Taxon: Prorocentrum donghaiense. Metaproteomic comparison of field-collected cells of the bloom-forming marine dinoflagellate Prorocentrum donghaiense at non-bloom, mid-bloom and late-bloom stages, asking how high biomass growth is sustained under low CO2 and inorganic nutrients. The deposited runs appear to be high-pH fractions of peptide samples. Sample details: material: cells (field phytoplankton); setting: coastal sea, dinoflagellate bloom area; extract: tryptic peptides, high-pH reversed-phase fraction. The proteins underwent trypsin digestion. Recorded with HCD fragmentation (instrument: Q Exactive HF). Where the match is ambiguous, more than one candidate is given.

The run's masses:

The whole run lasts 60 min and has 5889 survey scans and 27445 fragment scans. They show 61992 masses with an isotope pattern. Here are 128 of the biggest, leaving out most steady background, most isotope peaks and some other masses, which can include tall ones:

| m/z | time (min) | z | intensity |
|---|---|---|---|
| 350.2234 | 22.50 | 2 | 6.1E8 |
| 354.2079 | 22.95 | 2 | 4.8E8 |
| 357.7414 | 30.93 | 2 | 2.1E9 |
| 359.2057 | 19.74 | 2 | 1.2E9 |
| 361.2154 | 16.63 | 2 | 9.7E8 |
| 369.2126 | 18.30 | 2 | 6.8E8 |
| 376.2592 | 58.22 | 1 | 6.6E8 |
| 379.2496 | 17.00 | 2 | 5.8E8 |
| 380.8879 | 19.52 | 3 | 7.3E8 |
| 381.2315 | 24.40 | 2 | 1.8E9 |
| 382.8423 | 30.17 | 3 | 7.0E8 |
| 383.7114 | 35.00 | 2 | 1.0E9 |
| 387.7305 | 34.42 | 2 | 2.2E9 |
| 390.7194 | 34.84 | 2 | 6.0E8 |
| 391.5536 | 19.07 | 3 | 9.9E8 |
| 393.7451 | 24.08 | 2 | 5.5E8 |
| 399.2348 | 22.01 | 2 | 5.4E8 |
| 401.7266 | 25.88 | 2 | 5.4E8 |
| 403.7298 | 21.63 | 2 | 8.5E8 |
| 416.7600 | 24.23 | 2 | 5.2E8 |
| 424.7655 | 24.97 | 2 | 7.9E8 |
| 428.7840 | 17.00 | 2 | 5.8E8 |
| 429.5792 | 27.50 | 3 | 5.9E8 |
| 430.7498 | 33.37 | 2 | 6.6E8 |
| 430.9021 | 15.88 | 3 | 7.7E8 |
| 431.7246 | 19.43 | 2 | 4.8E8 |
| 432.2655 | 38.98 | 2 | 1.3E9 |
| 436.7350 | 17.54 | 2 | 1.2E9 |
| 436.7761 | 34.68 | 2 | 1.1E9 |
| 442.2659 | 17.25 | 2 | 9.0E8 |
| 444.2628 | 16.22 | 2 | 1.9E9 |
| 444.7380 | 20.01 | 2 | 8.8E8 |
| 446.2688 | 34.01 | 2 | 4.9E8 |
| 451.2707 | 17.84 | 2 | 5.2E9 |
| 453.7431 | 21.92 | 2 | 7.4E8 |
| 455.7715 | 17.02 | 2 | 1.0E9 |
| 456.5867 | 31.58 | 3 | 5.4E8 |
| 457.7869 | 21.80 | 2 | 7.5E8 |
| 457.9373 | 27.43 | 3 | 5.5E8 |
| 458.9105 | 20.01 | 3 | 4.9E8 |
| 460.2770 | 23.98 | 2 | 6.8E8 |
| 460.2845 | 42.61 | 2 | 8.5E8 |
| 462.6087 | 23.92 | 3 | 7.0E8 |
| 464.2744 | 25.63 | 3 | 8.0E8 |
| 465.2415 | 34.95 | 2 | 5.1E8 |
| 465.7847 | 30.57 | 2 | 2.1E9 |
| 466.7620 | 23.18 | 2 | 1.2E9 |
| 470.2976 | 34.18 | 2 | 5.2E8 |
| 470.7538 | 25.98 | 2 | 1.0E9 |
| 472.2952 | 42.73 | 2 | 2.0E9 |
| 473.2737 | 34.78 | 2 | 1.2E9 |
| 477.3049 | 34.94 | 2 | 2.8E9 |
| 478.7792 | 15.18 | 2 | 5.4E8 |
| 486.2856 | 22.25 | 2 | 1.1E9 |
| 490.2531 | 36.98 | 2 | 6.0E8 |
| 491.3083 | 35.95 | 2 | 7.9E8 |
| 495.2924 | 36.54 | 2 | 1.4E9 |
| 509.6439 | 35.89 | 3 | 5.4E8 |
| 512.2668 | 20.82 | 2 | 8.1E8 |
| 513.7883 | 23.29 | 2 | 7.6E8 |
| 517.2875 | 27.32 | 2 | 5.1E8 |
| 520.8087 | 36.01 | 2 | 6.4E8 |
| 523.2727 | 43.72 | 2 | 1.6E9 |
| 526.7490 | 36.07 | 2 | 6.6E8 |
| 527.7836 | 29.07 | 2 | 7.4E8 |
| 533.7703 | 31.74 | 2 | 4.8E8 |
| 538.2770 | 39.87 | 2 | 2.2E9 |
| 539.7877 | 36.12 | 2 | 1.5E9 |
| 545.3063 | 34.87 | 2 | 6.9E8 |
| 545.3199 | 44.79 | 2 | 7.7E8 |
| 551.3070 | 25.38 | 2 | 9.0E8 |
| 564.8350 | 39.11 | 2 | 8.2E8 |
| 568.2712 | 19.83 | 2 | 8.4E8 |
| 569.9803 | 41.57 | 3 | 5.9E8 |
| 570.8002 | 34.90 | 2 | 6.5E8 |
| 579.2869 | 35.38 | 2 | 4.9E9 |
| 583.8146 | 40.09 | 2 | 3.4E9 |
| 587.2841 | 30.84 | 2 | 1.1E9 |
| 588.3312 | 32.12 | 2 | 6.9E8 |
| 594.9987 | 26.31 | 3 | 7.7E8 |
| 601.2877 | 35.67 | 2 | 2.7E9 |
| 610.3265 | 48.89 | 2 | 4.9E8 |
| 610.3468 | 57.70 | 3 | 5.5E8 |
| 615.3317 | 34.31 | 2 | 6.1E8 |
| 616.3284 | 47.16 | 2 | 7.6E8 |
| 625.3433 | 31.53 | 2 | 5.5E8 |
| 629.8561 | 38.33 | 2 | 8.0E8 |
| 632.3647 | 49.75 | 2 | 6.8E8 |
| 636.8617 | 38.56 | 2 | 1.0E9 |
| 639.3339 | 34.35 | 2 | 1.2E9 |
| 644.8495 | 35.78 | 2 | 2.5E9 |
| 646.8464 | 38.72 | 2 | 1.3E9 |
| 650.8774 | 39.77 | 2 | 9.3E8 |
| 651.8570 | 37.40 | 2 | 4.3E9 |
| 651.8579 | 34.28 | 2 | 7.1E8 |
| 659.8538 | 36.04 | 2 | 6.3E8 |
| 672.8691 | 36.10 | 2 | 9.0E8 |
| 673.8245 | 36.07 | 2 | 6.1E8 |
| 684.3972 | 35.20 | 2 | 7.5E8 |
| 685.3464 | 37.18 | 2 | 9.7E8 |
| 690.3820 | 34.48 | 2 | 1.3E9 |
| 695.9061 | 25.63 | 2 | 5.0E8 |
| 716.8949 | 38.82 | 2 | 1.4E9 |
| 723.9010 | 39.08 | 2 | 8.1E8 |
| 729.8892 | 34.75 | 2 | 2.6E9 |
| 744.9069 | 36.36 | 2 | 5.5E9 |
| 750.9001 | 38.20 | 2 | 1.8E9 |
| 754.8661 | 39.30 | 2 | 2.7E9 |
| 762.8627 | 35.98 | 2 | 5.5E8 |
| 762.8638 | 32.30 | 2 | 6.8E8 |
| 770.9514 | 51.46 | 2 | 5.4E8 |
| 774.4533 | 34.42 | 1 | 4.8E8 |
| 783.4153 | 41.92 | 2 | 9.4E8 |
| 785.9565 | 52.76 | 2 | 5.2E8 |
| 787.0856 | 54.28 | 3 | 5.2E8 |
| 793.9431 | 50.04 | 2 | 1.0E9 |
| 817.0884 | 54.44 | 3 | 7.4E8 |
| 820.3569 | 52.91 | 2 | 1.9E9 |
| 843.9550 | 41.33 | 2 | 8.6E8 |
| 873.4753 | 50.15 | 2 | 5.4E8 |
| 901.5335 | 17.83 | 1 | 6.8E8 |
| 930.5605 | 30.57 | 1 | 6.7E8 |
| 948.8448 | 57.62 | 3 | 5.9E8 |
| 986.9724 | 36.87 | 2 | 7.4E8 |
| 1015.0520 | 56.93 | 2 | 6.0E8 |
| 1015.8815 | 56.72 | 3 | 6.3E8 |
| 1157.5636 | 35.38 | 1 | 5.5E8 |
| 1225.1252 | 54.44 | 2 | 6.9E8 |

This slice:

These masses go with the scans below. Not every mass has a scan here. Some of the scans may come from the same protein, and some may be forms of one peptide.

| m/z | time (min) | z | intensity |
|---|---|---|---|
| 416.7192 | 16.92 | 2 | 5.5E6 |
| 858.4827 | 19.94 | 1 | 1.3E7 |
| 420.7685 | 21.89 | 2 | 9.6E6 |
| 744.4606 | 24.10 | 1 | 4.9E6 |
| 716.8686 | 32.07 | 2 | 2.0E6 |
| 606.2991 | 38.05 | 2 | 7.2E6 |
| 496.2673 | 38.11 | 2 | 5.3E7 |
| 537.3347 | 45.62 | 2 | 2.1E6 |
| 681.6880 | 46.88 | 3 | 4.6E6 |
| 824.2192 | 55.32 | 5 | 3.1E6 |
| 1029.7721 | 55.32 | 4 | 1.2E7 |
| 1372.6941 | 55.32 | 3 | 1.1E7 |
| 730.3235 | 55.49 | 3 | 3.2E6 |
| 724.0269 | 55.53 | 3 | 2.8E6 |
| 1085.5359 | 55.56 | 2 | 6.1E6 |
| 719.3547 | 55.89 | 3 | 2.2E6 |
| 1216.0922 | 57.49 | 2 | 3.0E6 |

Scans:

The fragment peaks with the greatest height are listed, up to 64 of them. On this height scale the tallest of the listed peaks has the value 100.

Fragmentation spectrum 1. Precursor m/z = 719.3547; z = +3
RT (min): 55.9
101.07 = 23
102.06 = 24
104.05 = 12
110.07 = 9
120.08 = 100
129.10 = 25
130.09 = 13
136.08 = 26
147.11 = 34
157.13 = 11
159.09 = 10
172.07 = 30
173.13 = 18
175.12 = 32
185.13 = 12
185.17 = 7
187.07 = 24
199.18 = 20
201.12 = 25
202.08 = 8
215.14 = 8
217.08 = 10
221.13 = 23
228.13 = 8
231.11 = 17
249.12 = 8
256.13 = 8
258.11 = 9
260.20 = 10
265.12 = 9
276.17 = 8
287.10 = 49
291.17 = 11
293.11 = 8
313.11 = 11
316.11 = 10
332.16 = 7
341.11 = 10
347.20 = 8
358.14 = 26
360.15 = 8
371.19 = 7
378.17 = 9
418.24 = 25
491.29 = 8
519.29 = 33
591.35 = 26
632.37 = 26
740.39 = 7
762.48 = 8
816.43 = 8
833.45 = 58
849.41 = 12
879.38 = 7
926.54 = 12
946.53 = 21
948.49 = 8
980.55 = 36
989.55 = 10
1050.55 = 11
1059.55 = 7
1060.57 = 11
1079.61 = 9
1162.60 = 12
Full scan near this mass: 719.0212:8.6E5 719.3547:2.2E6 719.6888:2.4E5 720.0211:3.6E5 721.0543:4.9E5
What each peak is:
175.12,y1
276.17,y2
347.20,y3
418.24,y4
519.29,y5
632.37,y6
833.45,y8
946.53,y9
1162.60,y11
816.43,y16++
249.12,b2
378.17,b3
231.11,b2-H2O
360.15,b3-H2O
221.13,a2
258.11,internal-GEA
371.19,internal-LGEA
102.06,imm E
104.05,imm M
120.08,imm F
Putative peptide: FTEM(+15.99)LGEAVSEINSLTAATR
Confidence: firm
Other candidates: none close
From: VWFA domain-containing protein (PCOR1329_LOCUS14243, A0ABN9QX01, Prorocentrum cordatum)

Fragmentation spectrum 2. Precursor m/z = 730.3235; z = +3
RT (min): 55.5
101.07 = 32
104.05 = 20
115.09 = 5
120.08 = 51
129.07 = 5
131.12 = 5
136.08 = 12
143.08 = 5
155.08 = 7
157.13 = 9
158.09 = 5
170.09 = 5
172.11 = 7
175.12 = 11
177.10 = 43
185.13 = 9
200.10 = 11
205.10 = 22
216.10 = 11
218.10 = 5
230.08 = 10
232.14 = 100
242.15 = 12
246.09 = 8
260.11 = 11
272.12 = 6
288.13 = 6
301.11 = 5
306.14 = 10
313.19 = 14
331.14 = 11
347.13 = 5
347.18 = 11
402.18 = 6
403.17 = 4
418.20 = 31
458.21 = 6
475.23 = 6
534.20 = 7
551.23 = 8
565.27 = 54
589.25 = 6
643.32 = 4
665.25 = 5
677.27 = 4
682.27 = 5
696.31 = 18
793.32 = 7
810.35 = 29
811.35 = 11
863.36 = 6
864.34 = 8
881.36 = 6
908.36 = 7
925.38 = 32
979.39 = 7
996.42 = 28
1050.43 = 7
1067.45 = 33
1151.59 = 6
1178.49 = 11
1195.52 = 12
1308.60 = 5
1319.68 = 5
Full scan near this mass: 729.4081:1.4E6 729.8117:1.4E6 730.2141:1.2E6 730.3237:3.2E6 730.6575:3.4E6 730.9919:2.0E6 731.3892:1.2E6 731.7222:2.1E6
What each peak is:
175.12,y1
232.14,y2
418.20,y4
565.27,y5
696.31,y6
810.35,y7
925.38,y8
996.42,y9
1067.45,y10
1195.52,y11
1308.60,y12
205.10,b2
306.14,b3
551.23,b5
682.27,b6
881.36,b8
158.09,y1-NH3
908.36,y8-NH3
979.39,y9-NH3
1050.43,y10-NH3
1178.49,y11-NH3
288.13,b3-H2O
402.18,b4-H2O
534.20,b5-NH3
863.36,b8-H2O
864.34,b8-NH3
177.10,a2
115.09,internal-AA-CO
143.08,internal-AA
157.13,internal-AL-CO
172.11,internal-QA-CO
185.13,internal-AL
200.10,internal-QA
216.10,internal-TN
218.10,internal-NM-CO
230.08,internal-DN
242.15,internal-LQ
246.09,internal-NM
260.11,internal-MQ
301.11,internal-ADN
313.19,internal-QAL
331.14,internal-MQA
101.07,imm Q
104.05,imm M
120.08,imm F
Putative peptide: GFTNMMQALQAADNMFADGR
Confidence: firm
Other candidates: none close
From: a variant or close relative of VWFA domain-containing protein (PCOR1329_LOCUS14243, A0ABN9QX01, Prorocentrum cordatum)

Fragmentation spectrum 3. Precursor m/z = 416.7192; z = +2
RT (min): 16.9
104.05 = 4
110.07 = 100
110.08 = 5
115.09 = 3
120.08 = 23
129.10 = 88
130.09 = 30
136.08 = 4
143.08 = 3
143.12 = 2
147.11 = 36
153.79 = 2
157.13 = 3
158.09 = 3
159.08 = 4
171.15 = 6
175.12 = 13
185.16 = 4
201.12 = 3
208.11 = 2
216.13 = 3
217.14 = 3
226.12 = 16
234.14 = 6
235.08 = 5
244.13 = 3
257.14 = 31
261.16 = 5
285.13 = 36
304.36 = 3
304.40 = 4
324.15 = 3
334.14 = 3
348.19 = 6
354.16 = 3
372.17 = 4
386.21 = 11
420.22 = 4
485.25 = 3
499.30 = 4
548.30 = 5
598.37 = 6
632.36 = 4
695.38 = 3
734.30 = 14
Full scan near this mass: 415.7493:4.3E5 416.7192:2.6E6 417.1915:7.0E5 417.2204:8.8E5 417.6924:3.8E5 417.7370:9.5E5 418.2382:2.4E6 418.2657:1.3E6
What each peak is:
147.11,y1
261.16,y2
348.19,y3
548.30,y5
695.38,y6
285.13,b2
372.17,b3
485.25,b4
129.10,y1-H2O
130.09,y1-NH3
244.13,y2-NH3
354.16,b3-H2O
257.14,a2
201.12,internal-SL
110.07,imm H
120.08,imm F
Putative peptide: HFSLSNK
Confidence: firm
Other candidates: none close
From: Uncharacterized protein (PCOR1329_LOCUS4199, A0ABN9PM22, Prorocentrum cordatum)

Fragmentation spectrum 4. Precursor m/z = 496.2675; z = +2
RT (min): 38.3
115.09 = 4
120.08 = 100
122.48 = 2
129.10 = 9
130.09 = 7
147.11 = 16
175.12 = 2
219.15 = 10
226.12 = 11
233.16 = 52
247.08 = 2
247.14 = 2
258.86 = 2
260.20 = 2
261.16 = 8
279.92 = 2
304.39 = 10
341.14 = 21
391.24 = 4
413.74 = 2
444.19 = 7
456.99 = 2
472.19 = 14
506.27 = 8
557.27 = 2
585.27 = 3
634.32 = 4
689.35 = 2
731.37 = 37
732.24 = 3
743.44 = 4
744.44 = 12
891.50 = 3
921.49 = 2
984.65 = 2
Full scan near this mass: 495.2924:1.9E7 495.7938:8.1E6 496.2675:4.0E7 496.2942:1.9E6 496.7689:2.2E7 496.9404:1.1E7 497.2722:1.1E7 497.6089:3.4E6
What each peak is:
147.11,y1
260.20,y2
391.24,y3
506.27,y4
634.32,y5
731.37,y6
261.16,b2
129.10,y1-H2O
130.09,y1-NH3
233.16,a2
226.12,internal-PQ
247.08,internal-DM
341.14,internal-PQD
472.19,internal-PQDM
585.27,internal-PQDML
120.08,imm F
Putative peptide: IFPQDMLK
Confidence: firm
Other candidates: none close
From: Vacuolar proton pump subunit B (PCOR1329_LOCUS85538, A0ABN9YG72, Prorocentrum cordatum)

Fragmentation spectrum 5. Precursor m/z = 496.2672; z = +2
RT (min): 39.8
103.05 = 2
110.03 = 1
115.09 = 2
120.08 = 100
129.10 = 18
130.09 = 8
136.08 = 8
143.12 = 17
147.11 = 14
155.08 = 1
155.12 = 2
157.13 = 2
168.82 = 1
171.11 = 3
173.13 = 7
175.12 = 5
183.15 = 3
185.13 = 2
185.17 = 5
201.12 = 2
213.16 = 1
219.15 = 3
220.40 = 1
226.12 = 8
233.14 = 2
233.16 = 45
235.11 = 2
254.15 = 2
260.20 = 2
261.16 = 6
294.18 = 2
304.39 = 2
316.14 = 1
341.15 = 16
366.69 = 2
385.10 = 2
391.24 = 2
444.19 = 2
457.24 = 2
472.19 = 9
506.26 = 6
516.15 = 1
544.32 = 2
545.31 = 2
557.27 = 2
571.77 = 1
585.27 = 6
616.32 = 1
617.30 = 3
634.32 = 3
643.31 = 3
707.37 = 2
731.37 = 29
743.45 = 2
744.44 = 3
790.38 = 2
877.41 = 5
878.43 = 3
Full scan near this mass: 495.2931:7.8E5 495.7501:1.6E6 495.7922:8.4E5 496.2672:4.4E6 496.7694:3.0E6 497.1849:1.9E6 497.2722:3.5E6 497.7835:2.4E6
Same precursor as scan 4, but 2 min later. Recurring here: that scan's b2, y1, y2, y3, y4, y5 and y6.
What each peak is:
147.11,y1
260.20,y2
391.24,y3
506.26,y4
634.32,y5
731.37,y6
878.43,y7
261.16,b2
129.10,y1-H2O
130.09,y1-NH3
616.32,y5-H2O
617.30,y5-NH3
233.16,a2
226.12,internal-PQ
341.15,internal-PQD
585.27,internal-PQDML
120.08,imm F
Putative peptide: IFPQDMLK
Confidence: firm
Other candidates: none close
From: Vacuolar proton pump subunit B (PCOR1329_LOCUS85538, A0ABN9YG72, Prorocentrum cordatum)

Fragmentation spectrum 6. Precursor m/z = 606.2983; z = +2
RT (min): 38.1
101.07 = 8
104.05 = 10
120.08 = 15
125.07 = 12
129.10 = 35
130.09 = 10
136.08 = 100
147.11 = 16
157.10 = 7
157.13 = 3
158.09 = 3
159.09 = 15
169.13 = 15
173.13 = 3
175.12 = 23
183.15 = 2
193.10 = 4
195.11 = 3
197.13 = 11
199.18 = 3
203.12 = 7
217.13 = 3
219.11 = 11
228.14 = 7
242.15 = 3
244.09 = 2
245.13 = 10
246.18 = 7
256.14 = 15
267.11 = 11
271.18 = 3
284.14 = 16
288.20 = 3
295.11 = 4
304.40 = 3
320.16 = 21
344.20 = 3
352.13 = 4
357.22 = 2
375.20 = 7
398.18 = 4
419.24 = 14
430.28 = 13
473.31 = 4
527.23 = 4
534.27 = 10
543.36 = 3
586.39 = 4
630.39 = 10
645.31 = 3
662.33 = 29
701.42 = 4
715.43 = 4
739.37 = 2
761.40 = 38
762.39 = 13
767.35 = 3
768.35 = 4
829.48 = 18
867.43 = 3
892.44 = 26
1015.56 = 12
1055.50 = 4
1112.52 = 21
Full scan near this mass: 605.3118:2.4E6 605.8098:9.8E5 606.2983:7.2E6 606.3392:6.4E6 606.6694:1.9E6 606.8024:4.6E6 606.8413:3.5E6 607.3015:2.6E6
What each peak is:
175.12,y1
288.20,y2
419.24,y3
534.27,y4
662.33,y5
761.40,y6
892.44,y7
1055.50,y8
1112.52,y9
157.10,b2
320.16,b3
158.09,y1-NH3
271.18,y2-NH3
129.10,a2
228.14,internal-VQ
244.09,internal-QD
267.11,internal-YM-CO
295.11,internal-YM
352.13,internal-GYM
101.07,imm Q
104.05,imm M
136.08,imm Y
Putative peptide: VGYMVQDMLR
Confidence: firm
Other candidates: none close
From: VWFA domain-containing protein (PCOR1329_LOCUS14243, A0ABN9QX01, Prorocentrum cordatum)
Likely co-fragmented peptide: VPWNEIVQVK (2+), giving y1 147.11, b2 197.13, y2 246.18, y4 473.31, y6 715.43, y7 829.48, y8 1015.56

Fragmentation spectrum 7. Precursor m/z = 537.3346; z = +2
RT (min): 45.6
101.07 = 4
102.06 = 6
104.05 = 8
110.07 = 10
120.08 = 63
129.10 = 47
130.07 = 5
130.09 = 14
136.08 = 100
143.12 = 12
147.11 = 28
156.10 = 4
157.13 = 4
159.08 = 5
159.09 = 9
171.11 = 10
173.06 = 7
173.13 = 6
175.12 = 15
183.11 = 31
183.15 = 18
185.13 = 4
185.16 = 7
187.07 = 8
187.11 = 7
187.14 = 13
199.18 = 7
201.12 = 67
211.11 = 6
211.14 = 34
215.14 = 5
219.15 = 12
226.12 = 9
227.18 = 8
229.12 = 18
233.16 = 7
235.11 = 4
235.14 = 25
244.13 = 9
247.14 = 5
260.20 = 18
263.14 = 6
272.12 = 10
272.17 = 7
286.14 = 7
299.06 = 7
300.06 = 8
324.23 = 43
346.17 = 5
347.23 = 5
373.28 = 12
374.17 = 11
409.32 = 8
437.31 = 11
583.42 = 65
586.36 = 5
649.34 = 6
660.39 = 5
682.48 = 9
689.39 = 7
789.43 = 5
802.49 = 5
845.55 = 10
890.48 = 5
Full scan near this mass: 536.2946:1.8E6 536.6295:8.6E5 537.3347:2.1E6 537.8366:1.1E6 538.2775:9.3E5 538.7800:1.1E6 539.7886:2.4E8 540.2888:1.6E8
What each peak is:
147.11,y1
260.20,y2
373.28,y3
583.42,y5
682.48,y6
845.55,y7
229.12,b2
129.10,y1-H2O
130.09,y1-NH3
211.11,b2-H2O
374.17,b3-H2O
102.06,a1
201.12,a2
324.23,internal-PLL
437.31,internal-PLLI
136.08,imm Y
Putative peptide: EVYVPLLIK
Confidence: good
Other candidates: none close
From: Cytoplasmic dynein 2 heavy chain 1 (PCOR1329_LOCUS22293, A0ABN9RR54, Prorocentrum cordatum)

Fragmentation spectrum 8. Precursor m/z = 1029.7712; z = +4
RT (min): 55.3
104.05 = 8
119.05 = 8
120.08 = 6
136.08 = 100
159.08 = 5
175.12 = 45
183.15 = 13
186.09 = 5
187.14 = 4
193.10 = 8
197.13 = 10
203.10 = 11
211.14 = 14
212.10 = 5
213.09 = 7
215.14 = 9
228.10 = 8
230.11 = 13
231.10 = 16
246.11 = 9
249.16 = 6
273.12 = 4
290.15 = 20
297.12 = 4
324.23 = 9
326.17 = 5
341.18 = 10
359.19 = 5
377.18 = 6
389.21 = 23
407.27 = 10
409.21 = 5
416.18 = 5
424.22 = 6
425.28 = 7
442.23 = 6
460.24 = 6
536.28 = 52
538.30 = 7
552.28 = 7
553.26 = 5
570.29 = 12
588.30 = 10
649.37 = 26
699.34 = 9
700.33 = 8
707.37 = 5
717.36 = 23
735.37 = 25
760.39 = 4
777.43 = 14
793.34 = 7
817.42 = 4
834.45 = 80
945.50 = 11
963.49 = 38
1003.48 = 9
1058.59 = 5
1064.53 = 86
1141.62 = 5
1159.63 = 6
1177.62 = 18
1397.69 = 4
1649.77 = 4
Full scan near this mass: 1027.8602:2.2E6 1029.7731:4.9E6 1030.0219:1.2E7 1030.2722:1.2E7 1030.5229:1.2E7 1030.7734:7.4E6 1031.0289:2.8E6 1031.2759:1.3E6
What each peak is:
175.12,y1
290.15,y2
389.21,y3
536.28,y4
649.37,y5
777.43,y6
834.45,y7
963.49,y8
1064.53,y9
1177.62,y10
159.08,b2
246.11,b3
359.19,b4
460.24,b5
588.30,b6
735.37,b7
945.50,b9
1058.59,b10
1159.63,b11
273.12,y2-NH3
760.39,y6-NH3
817.42,y7-NH3
228.10,b3-H2O
341.18,b4-H2O
442.23,b5-H2O
570.29,b6-H2O
717.36,b7-H2O
1141.62,b11-H2O
707.37,a7
183.15,internal-PI-CO
186.09,internal-GQ
187.14,internal-IT-CO
197.13,internal-IT-H2O
203.10,internal-TE-CO
211.14,internal-PI
212.10,internal-PN
213.09,internal-PD
215.14,internal-IT
230.11,internal-TQ
231.10,internal-TE
324.23,internal-PIL
326.17,internal-IPD
377.18,internal-TQF
416.18,internal-TEGQ
425.28,internal-PILT
104.05,imm M
120.08,imm F
136.08,imm Y
Putative peptide: TGSITQFPILTMPNDDITHPIPDLTGYITEGQIFVDR
Confidence: firm
Other candidates: none close
From: Vacuolar proton pump subunit B (PCOR1329_LOCUS85538, A0ABN9YG72, Prorocentrum cordatum)

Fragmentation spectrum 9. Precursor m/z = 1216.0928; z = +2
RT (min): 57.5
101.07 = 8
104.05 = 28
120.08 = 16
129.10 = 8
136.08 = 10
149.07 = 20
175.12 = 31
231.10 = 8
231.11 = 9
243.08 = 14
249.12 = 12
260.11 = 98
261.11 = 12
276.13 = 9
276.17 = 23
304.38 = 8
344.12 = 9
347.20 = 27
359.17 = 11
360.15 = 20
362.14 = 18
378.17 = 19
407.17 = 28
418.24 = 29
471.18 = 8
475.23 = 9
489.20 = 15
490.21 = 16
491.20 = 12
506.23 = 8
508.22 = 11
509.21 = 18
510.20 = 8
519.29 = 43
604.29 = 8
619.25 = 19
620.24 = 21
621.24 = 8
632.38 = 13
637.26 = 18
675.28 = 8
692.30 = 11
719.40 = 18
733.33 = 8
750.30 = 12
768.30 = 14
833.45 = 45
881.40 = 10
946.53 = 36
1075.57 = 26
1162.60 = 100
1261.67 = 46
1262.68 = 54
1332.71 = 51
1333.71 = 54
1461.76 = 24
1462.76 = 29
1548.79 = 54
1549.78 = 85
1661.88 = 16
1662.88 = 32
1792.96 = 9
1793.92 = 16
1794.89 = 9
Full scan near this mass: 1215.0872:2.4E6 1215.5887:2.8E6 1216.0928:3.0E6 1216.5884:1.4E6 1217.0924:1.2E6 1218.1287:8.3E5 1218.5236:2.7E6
Relative to scan 1, this peptide measures about 275.13 Da heavier. The peaks in common include scan 1's y2, y3, y4, y5, y6, y8, y9 and y11.
What each peak is:
175.12,y1
276.17,y2
347.20,y3
418.24,y4
519.29,y5
632.38,y6
719.40,y7
833.45,y8
946.53,y9
1075.57,y10
1162.60,y11
1261.67,y12
1332.71,y13
1461.76,y14
360.15,internal-FTE-H2O
378.17,internal-FTE
104.05,imm M
120.08,imm F
1262.68,y12 iso1
1333.71,y13 iso1
1462.76,y14 iso1
Putative peptide: M(+15.99)KFTEM(+15.99)LGEAVSEINSLTAATR
Confidence: firm
Other candidates: none close
From: VWFA domain-containing protein (PCOR1329_LOCUS14243, A0ABN9QX01, Prorocentrum cordatum)

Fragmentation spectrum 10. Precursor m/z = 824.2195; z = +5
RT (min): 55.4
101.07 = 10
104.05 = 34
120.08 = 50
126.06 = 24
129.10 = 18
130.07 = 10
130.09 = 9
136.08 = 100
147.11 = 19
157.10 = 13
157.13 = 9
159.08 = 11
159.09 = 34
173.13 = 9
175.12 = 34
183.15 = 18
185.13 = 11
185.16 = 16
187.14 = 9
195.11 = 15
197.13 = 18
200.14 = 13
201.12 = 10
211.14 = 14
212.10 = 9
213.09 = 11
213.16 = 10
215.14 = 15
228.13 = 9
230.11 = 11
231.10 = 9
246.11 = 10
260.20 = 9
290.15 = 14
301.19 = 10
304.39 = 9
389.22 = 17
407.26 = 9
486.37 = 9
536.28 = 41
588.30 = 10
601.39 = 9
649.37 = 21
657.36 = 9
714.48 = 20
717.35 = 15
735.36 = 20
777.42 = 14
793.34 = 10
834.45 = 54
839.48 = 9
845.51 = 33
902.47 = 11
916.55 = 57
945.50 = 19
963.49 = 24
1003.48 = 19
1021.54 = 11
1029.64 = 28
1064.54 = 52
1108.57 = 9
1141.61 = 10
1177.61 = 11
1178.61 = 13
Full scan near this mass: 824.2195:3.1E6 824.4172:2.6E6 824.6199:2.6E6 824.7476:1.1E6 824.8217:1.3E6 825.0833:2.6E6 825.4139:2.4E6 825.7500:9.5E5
What each peak is:
175.12,y1
290.15,y2
389.22,y3
195.11,y3++
536.28,y4
649.37,y5
777.42,y6
834.45,y7
963.49,y8
1064.54,y9
1177.61,y10
159.08,b2
246.11,b3
588.30,b6
735.36,b7
945.50,b9
717.35,b7-H2O
173.13,internal-SI-CO
183.15,internal-PI-CO
187.14,internal-IT-CO
197.13,internal-IT-H2O
201.12,internal-SI
211.14,internal-PI
212.10,internal-PN
213.09,internal-PD
215.14,internal-IT
230.11,internal-TQ
231.10,internal-TE
101.07,imm Q
104.05,imm M
120.08,imm F
136.08,imm Y
1178.61,y10 iso1
Putative peptide: TGSITQFPILTMPNDDITHPIPDLTGYITEGQIFVDR as its M+1 isotope
Confidence: good
Other candidates: none close
From: Vacuolar proton pump subunit B (PCOR1329_LOCUS85538, A0ABN9YG72, Prorocentrum cordatum)

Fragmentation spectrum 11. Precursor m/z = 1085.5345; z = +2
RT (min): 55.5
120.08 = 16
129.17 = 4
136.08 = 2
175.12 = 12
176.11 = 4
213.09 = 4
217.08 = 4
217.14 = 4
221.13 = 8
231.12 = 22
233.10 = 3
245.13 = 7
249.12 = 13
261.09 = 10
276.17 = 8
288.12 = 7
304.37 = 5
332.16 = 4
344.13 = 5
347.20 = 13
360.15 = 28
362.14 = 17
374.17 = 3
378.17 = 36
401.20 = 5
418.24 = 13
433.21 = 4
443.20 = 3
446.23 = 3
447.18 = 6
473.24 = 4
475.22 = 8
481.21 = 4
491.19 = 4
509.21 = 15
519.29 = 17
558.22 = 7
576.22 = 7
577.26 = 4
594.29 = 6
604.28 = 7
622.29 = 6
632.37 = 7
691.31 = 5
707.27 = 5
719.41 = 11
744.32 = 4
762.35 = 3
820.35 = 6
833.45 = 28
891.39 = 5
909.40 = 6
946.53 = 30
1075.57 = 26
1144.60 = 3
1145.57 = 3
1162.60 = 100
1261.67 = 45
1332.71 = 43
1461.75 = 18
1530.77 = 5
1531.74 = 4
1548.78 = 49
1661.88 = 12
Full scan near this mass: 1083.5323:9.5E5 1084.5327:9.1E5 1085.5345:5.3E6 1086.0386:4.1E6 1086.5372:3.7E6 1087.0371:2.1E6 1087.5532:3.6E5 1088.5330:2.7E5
What each peak is:
175.12,y1
276.17,y2
347.20,y3
418.24,y4
519.29,y5
632.37,y6
719.41,y7
833.45,y8
946.53,y9
1075.57,y10
1162.60,y11
1261.67,y12
1332.71,y13
1461.75,y14
1548.78,y15
1661.88,y16
249.12,b2
378.17,b3
509.21,b4
622.29,b5
909.40,b8
1144.60,y11-H2O
1145.57,y11-NH3
1530.77,y15-H2O
231.12,b2-H2O
360.15,b3-H2O
491.19,b4-H2O
604.28,b5-H2O
691.31,b6-H2O
820.35,b7-H2O
891.39,b8-H2O
221.13,a2
481.21,a4
594.29,a5
217.08,internal-SE
217.14,internal-ML-CO
233.10,internal-EM-CO
245.13,internal-ML
261.09,internal-EM
288.12,internal-SEA
332.16,internal-MLS
344.13,internal-TEM-H2O
362.14,internal-TEM
374.17,internal-EML
401.20,internal-LSEA
475.22,internal-TEML
120.08,imm F
Putative peptide: FTEMLSEAVSEINSLTAATR
Confidence: firm
Other candidates: none close
From: a variant or close relative of VWFA domain-containing protein (PCOR1329_LOCUS14243, A0ABN9QX01, Prorocentrum cordatum)

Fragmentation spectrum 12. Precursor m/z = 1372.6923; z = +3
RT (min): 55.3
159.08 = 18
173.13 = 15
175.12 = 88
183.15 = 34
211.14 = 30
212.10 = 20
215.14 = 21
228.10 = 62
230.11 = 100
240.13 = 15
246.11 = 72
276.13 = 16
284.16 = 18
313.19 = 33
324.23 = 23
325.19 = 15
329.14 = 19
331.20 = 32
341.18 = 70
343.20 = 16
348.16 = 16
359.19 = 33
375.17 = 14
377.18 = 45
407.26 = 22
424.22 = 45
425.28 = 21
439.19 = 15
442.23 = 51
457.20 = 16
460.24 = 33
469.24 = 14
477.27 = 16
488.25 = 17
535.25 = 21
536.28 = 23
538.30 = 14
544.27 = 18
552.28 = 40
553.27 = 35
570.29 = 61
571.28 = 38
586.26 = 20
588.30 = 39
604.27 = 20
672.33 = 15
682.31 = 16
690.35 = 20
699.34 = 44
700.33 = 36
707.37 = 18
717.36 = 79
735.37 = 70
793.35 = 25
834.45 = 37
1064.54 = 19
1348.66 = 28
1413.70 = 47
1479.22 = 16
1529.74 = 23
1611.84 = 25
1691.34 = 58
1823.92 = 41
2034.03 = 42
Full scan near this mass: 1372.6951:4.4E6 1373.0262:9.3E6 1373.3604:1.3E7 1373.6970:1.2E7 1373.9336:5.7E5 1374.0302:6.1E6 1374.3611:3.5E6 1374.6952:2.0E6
Same neutral mass as scan 8, at another charge and at about the same time. The peaks in common include scan 8's b4, b5, b6, b7, y1, y4, y7 and y9.
What each peak is:
175.12,y1
536.28,y4
325.19,y5++
834.45,y7
1064.54,y9
1611.84,y14
1823.92,y16
2034.03,y18
1413.70,y25++
1479.22,y26++
1529.74,y27++
1691.34,y30++
159.08,b2
246.11,b3
359.19,b4
460.24,b5
588.30,b6
735.37,b7
690.35,y12-H2O++
228.10,b3-H2O
341.18,b4-H2O
442.23,b5-H2O
570.29,b6-H2O
717.36,b7-H2O
331.20,a4
707.37,a7
183.15,internal-PI-CO
211.14,internal-PI
212.10,internal-PN
215.14,internal-IT
230.11,internal-TQ
276.13,internal-QF
324.23,internal-PIL
343.20,internal-ITQ
377.18,internal-TQF
425.28,internal-PILT
Putative peptide: TGSITQFPILTMPNDDITHPIPDLTGYITEGQIFVDR
Confidence: firm
Other candidates: none close
From: Vacuolar proton pump subunit B (PCOR1329_LOCUS85538, A0ABN9YG72, Prorocentrum cordatum)

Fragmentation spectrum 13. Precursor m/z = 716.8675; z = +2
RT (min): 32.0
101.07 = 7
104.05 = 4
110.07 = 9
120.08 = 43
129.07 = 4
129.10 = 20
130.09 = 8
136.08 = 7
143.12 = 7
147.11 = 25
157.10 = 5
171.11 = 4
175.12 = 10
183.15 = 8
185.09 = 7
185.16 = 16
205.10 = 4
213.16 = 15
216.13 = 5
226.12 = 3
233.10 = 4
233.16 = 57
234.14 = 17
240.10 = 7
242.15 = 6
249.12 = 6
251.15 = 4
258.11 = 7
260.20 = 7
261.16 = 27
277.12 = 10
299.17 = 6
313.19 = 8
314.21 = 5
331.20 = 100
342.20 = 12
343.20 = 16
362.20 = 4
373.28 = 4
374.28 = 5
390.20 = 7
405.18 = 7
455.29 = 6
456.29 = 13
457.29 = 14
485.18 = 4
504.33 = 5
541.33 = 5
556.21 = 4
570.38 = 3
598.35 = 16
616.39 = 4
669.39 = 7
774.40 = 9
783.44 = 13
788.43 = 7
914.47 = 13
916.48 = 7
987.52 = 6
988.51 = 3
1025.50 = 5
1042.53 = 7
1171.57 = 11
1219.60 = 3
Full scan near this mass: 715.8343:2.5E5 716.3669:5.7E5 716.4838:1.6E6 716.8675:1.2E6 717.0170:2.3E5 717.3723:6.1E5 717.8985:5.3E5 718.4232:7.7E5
What each peak is:
147.11,y1
234.14,y2
331.20,y3
541.33,y5
598.35,y6
669.39,y7
783.44,y8
914.47,y9
1042.53,y10
1171.57,y11
261.16,b2
390.20,b3
129.10,y1-H2O
130.09,y1-NH3
216.13,y2-H2O
313.19,y3-H2O
1025.50,y10-NH3
233.16,a2
362.20,a3
129.07,internal-AG
157.10,internal-PS-CO
185.09,internal-PS
226.12,internal-AGP
240.10,internal-EQ-H2O
249.12,internal-FE-CO
258.11,internal-EQ
277.12,internal-FE
405.18,internal-FEQ
101.07,imm Q
104.05,imm M
120.08,imm F
Putative peptide: IFEQMNAGPIPSK as its M+1 isotope
Confidence: firm
Other candidates: none close
From: Cytoplasmic dynein 2 heavy chain 1 (PCOR1329_LOCUS22293, A0ABN9RR54, Prorocentrum cordatum)

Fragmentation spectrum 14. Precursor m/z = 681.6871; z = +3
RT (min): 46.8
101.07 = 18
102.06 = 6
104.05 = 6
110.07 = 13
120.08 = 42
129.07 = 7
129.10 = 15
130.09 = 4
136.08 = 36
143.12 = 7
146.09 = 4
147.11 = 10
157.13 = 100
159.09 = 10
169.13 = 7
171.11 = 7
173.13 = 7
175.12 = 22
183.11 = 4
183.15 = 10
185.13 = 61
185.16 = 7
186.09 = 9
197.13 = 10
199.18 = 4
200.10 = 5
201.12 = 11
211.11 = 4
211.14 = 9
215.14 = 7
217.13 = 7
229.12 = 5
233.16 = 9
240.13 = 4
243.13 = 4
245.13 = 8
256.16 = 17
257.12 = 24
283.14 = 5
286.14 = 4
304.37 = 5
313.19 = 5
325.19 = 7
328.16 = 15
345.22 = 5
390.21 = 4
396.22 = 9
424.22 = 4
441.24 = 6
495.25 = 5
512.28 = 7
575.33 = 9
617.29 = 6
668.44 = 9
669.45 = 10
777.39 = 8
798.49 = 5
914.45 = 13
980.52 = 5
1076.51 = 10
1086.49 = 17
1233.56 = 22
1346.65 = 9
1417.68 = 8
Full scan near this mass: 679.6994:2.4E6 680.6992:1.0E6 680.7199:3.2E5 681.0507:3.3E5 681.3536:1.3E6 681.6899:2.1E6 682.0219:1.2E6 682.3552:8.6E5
What each peak is:
175.12,y1
345.22,y3
575.33,y5
777.39,y7
914.45,y8
1086.49,y10
1233.56,y11
617.29,y11++
1346.65,y12
1417.68,y13
185.13,b2
256.16,b3
313.19,b4
441.24,b5
512.28,b6
424.22,b5-NH3
495.25,b6-NH3
157.13,a2
129.07,internal-AG
143.12,internal-AV-CO
171.11,internal-AV
186.09,internal-GQ
200.10,internal-QA
257.12,internal-AGQ
328.16,internal-AGQA
101.07,imm Q
104.05,imm M
110.07,imm H
120.08,imm F
Putative peptide: AIAGQALAIFGDHSDVMAVR as its M+1 isotope
Confidence: firm
Other candidates: none close
From: Uncharacterized protein (PCOR1329_LOCUS4199, A0ABN9PM22, Prorocentrum cordatum)

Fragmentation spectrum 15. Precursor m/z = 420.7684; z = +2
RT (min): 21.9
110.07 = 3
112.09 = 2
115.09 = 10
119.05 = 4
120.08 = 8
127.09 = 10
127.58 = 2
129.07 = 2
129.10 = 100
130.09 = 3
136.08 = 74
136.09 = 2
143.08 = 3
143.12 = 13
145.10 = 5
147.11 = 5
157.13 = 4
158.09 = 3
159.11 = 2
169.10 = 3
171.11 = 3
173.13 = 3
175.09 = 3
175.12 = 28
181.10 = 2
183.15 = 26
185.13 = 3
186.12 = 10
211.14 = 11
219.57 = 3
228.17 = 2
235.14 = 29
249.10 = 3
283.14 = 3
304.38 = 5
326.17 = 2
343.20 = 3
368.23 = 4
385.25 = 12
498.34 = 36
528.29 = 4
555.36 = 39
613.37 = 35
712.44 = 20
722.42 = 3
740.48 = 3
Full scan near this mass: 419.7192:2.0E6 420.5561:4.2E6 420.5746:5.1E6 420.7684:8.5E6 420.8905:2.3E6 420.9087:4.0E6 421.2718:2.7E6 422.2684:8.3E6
What each peak is:
175.12,y1
385.25,y3
498.34,y4
613.37,y5
712.44,y6
228.17,b2
343.20,b3
158.09,y1-NH3
368.23,y3-NH3
211.14,b2-NH3
326.17,b3-NH3
112.09,imm R-NH3
Putative peptide: KVDIPIR
Confidence: firm
Other candidates: none close
From: VWFA domain-containing protein (PCOR1329_LOCUS14243, A0ABN9QX01, Prorocentrum cordatum)

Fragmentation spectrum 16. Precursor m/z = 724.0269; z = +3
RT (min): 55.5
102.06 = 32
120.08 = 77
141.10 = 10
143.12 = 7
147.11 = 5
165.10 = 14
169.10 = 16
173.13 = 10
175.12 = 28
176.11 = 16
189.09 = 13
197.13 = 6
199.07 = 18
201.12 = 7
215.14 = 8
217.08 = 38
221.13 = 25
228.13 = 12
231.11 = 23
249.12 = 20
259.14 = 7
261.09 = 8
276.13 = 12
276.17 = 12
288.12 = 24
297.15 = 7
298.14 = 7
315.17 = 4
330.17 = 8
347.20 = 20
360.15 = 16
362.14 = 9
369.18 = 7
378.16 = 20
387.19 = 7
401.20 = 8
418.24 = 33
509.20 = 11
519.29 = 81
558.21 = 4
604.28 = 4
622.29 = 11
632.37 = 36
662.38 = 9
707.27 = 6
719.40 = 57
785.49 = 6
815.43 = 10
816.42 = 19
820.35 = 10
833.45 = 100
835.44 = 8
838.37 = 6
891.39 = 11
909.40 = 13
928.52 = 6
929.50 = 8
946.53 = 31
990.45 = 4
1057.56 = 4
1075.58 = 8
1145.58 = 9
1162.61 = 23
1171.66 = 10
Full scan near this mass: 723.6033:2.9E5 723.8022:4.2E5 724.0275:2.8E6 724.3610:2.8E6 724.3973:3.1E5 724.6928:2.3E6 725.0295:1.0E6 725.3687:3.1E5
The same neutral mass as scan 11, at another charge and at about the same time. Shared peaks include that scan's y4, y5, y6, y7, y8, y9, y10 and y11.
What each peak is:
175.12,y1
276.17,y2
347.20,y3
418.24,y4
519.29,y5
632.37,y6
719.40,y7
833.45,y8
946.53,y9
1075.58,y10
1162.61,y11
249.12,b2
378.16,b3
509.20,b4
622.29,b5
838.37,b7
909.40,b8
259.14,y2-NH3
165.10,y3-H2O++
815.43,y8-H2O
816.42,y8-NH3
928.52,y9-H2O
929.50,y9-NH3
1057.56,y10-H2O
1145.58,y11-NH3
231.11,b2-H2O
360.15,b3-H2O
604.28,b5-H2O
820.35,b7-H2O
891.39,b8-H2O
990.45,b9-H2O
221.13,a2
173.13,internal-LS-CO
189.09,internal-SE-CO
197.13,internal-LT-H2O
199.07,internal-SE-H2O
201.12,internal-LS
215.14,internal-LT
217.08,internal-SE
228.13,internal-IN
261.09,internal-EM
288.12,internal-SEA
297.15,internal-INS-H2O
315.17,internal-INS
362.14,internal-TEM
387.19,internal-SEAV
401.20,internal-LSEA
102.06,imm E
120.08,imm F
Putative peptide: FTEMLSEAVSEINSLTAATR
Confidence: firm
Other candidates: none close
From: a variant or close relative of VWFA domain-containing protein (PCOR1329_LOCUS14243, A0ABN9QX01, Prorocentrum cordatum)

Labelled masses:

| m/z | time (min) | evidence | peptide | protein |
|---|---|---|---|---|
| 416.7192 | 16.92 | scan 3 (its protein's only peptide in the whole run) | HFSLSNK | Uncharacterized protein (A0ABN9PM22) (rests on one peptide) |
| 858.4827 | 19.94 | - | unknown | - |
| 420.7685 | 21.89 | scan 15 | KVDIPIR | VWFA domain-containing protein (A0ABN9QX01) |
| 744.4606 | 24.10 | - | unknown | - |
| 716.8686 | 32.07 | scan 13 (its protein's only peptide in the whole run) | IFEQMNAGPIPSK as its M+1 isotope | Cytoplasmic dynein 2 heavy chain 1 (A0ABN9RR54) (rests on one peptide) |
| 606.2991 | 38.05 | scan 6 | VGYMVQDMLR | VWFA domain-containing protein (A0ABN9QX01) |
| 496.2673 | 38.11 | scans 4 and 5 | IFPQDMLK | Vacuolar proton pump subunit B (A0ABN9YG72) |
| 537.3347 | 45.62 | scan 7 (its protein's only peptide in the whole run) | EVYVPLLIK | Cytoplasmic dynein 2 heavy chain 1 (A0ABN9RR54) (rests on one peptide) |
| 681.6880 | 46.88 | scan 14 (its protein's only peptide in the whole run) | AIAGQALAIFGDHSDVMAVR as its M+1 isotope | Uncharacterized protein (A0ABN9PM22) (rests on one peptide) |
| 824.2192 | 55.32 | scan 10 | TGSITQFPILTMPNDDITHPIPDLTGYITEGQIFVDR as its M+1 isotope | Vacuolar proton pump subunit B (A0ABN9YG72) |
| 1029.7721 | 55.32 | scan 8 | TGSITQFPILTMPNDDITHPIPDLTGYITEGQIFVDR | Vacuolar proton pump subunit B (A0ABN9YG72) |
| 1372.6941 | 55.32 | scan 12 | TGSITQFPILTMPNDDITHPIPDLTGYITEGQIFVDR | Vacuolar proton pump subunit B (A0ABN9YG72) |
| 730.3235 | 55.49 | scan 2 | GFTNMMQALQAADNMFADGR | a variant or close relative of VWFA domain-containing protein (A0ABN9QX01) |
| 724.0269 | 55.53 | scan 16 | FTEMLSEAVSEINSLTAATR | a variant or close relative of VWFA domain-containing protein (A0ABN9QX01) |
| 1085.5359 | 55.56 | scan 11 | FTEMLSEAVSEINSLTAATR | a variant or close relative of VWFA domain-containing protein (A0ABN9QX01) |
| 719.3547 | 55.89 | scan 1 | FTEM(+15.99)LGEAVSEINSLTAATR | VWFA domain-containing protein (A0ABN9QX01) |
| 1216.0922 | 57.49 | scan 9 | M(+15.99)KFTEM(+15.99)LGEAVSEINSLTAATR | VWFA domain-containing protein (A0ABN9QX01) |

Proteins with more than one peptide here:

- Scans 1, 2, 6, 9, 11, 15 and 16: 6 peptides of VWFA domain-containing protein (PCOR1329_LOCUS14243, A0ABN9QX01, Prorocentrum cordatum) or of its close relatives.
- Scans 3 and 14: 2 peptides of Uncharacterized protein (PCOR1329_LOCUS4199, A0ABN9PM22, Prorocentrum cordatum). These scans cover residues 113-132 and 1417-1423 of its 1787 residues.
- Scans 4, 5, 8, 10 and 12: 2 peptides of Vacuolar proton pump subunit B (PCOR1329_LOCUS85538, A0ABN9YG72, Prorocentrum cordatum). These scans cover residues 319-355 and 460-467 of its 493 residues.
- Scans 7 and 13: 2 peptides of Cytoplasmic dynein 2 heavy chain 1 (PCOR1329_LOCUS22293, A0ABN9RR54, Prorocentrum cordatum). These scans cover residues 117-125 and 587-599 of its 4495 residues.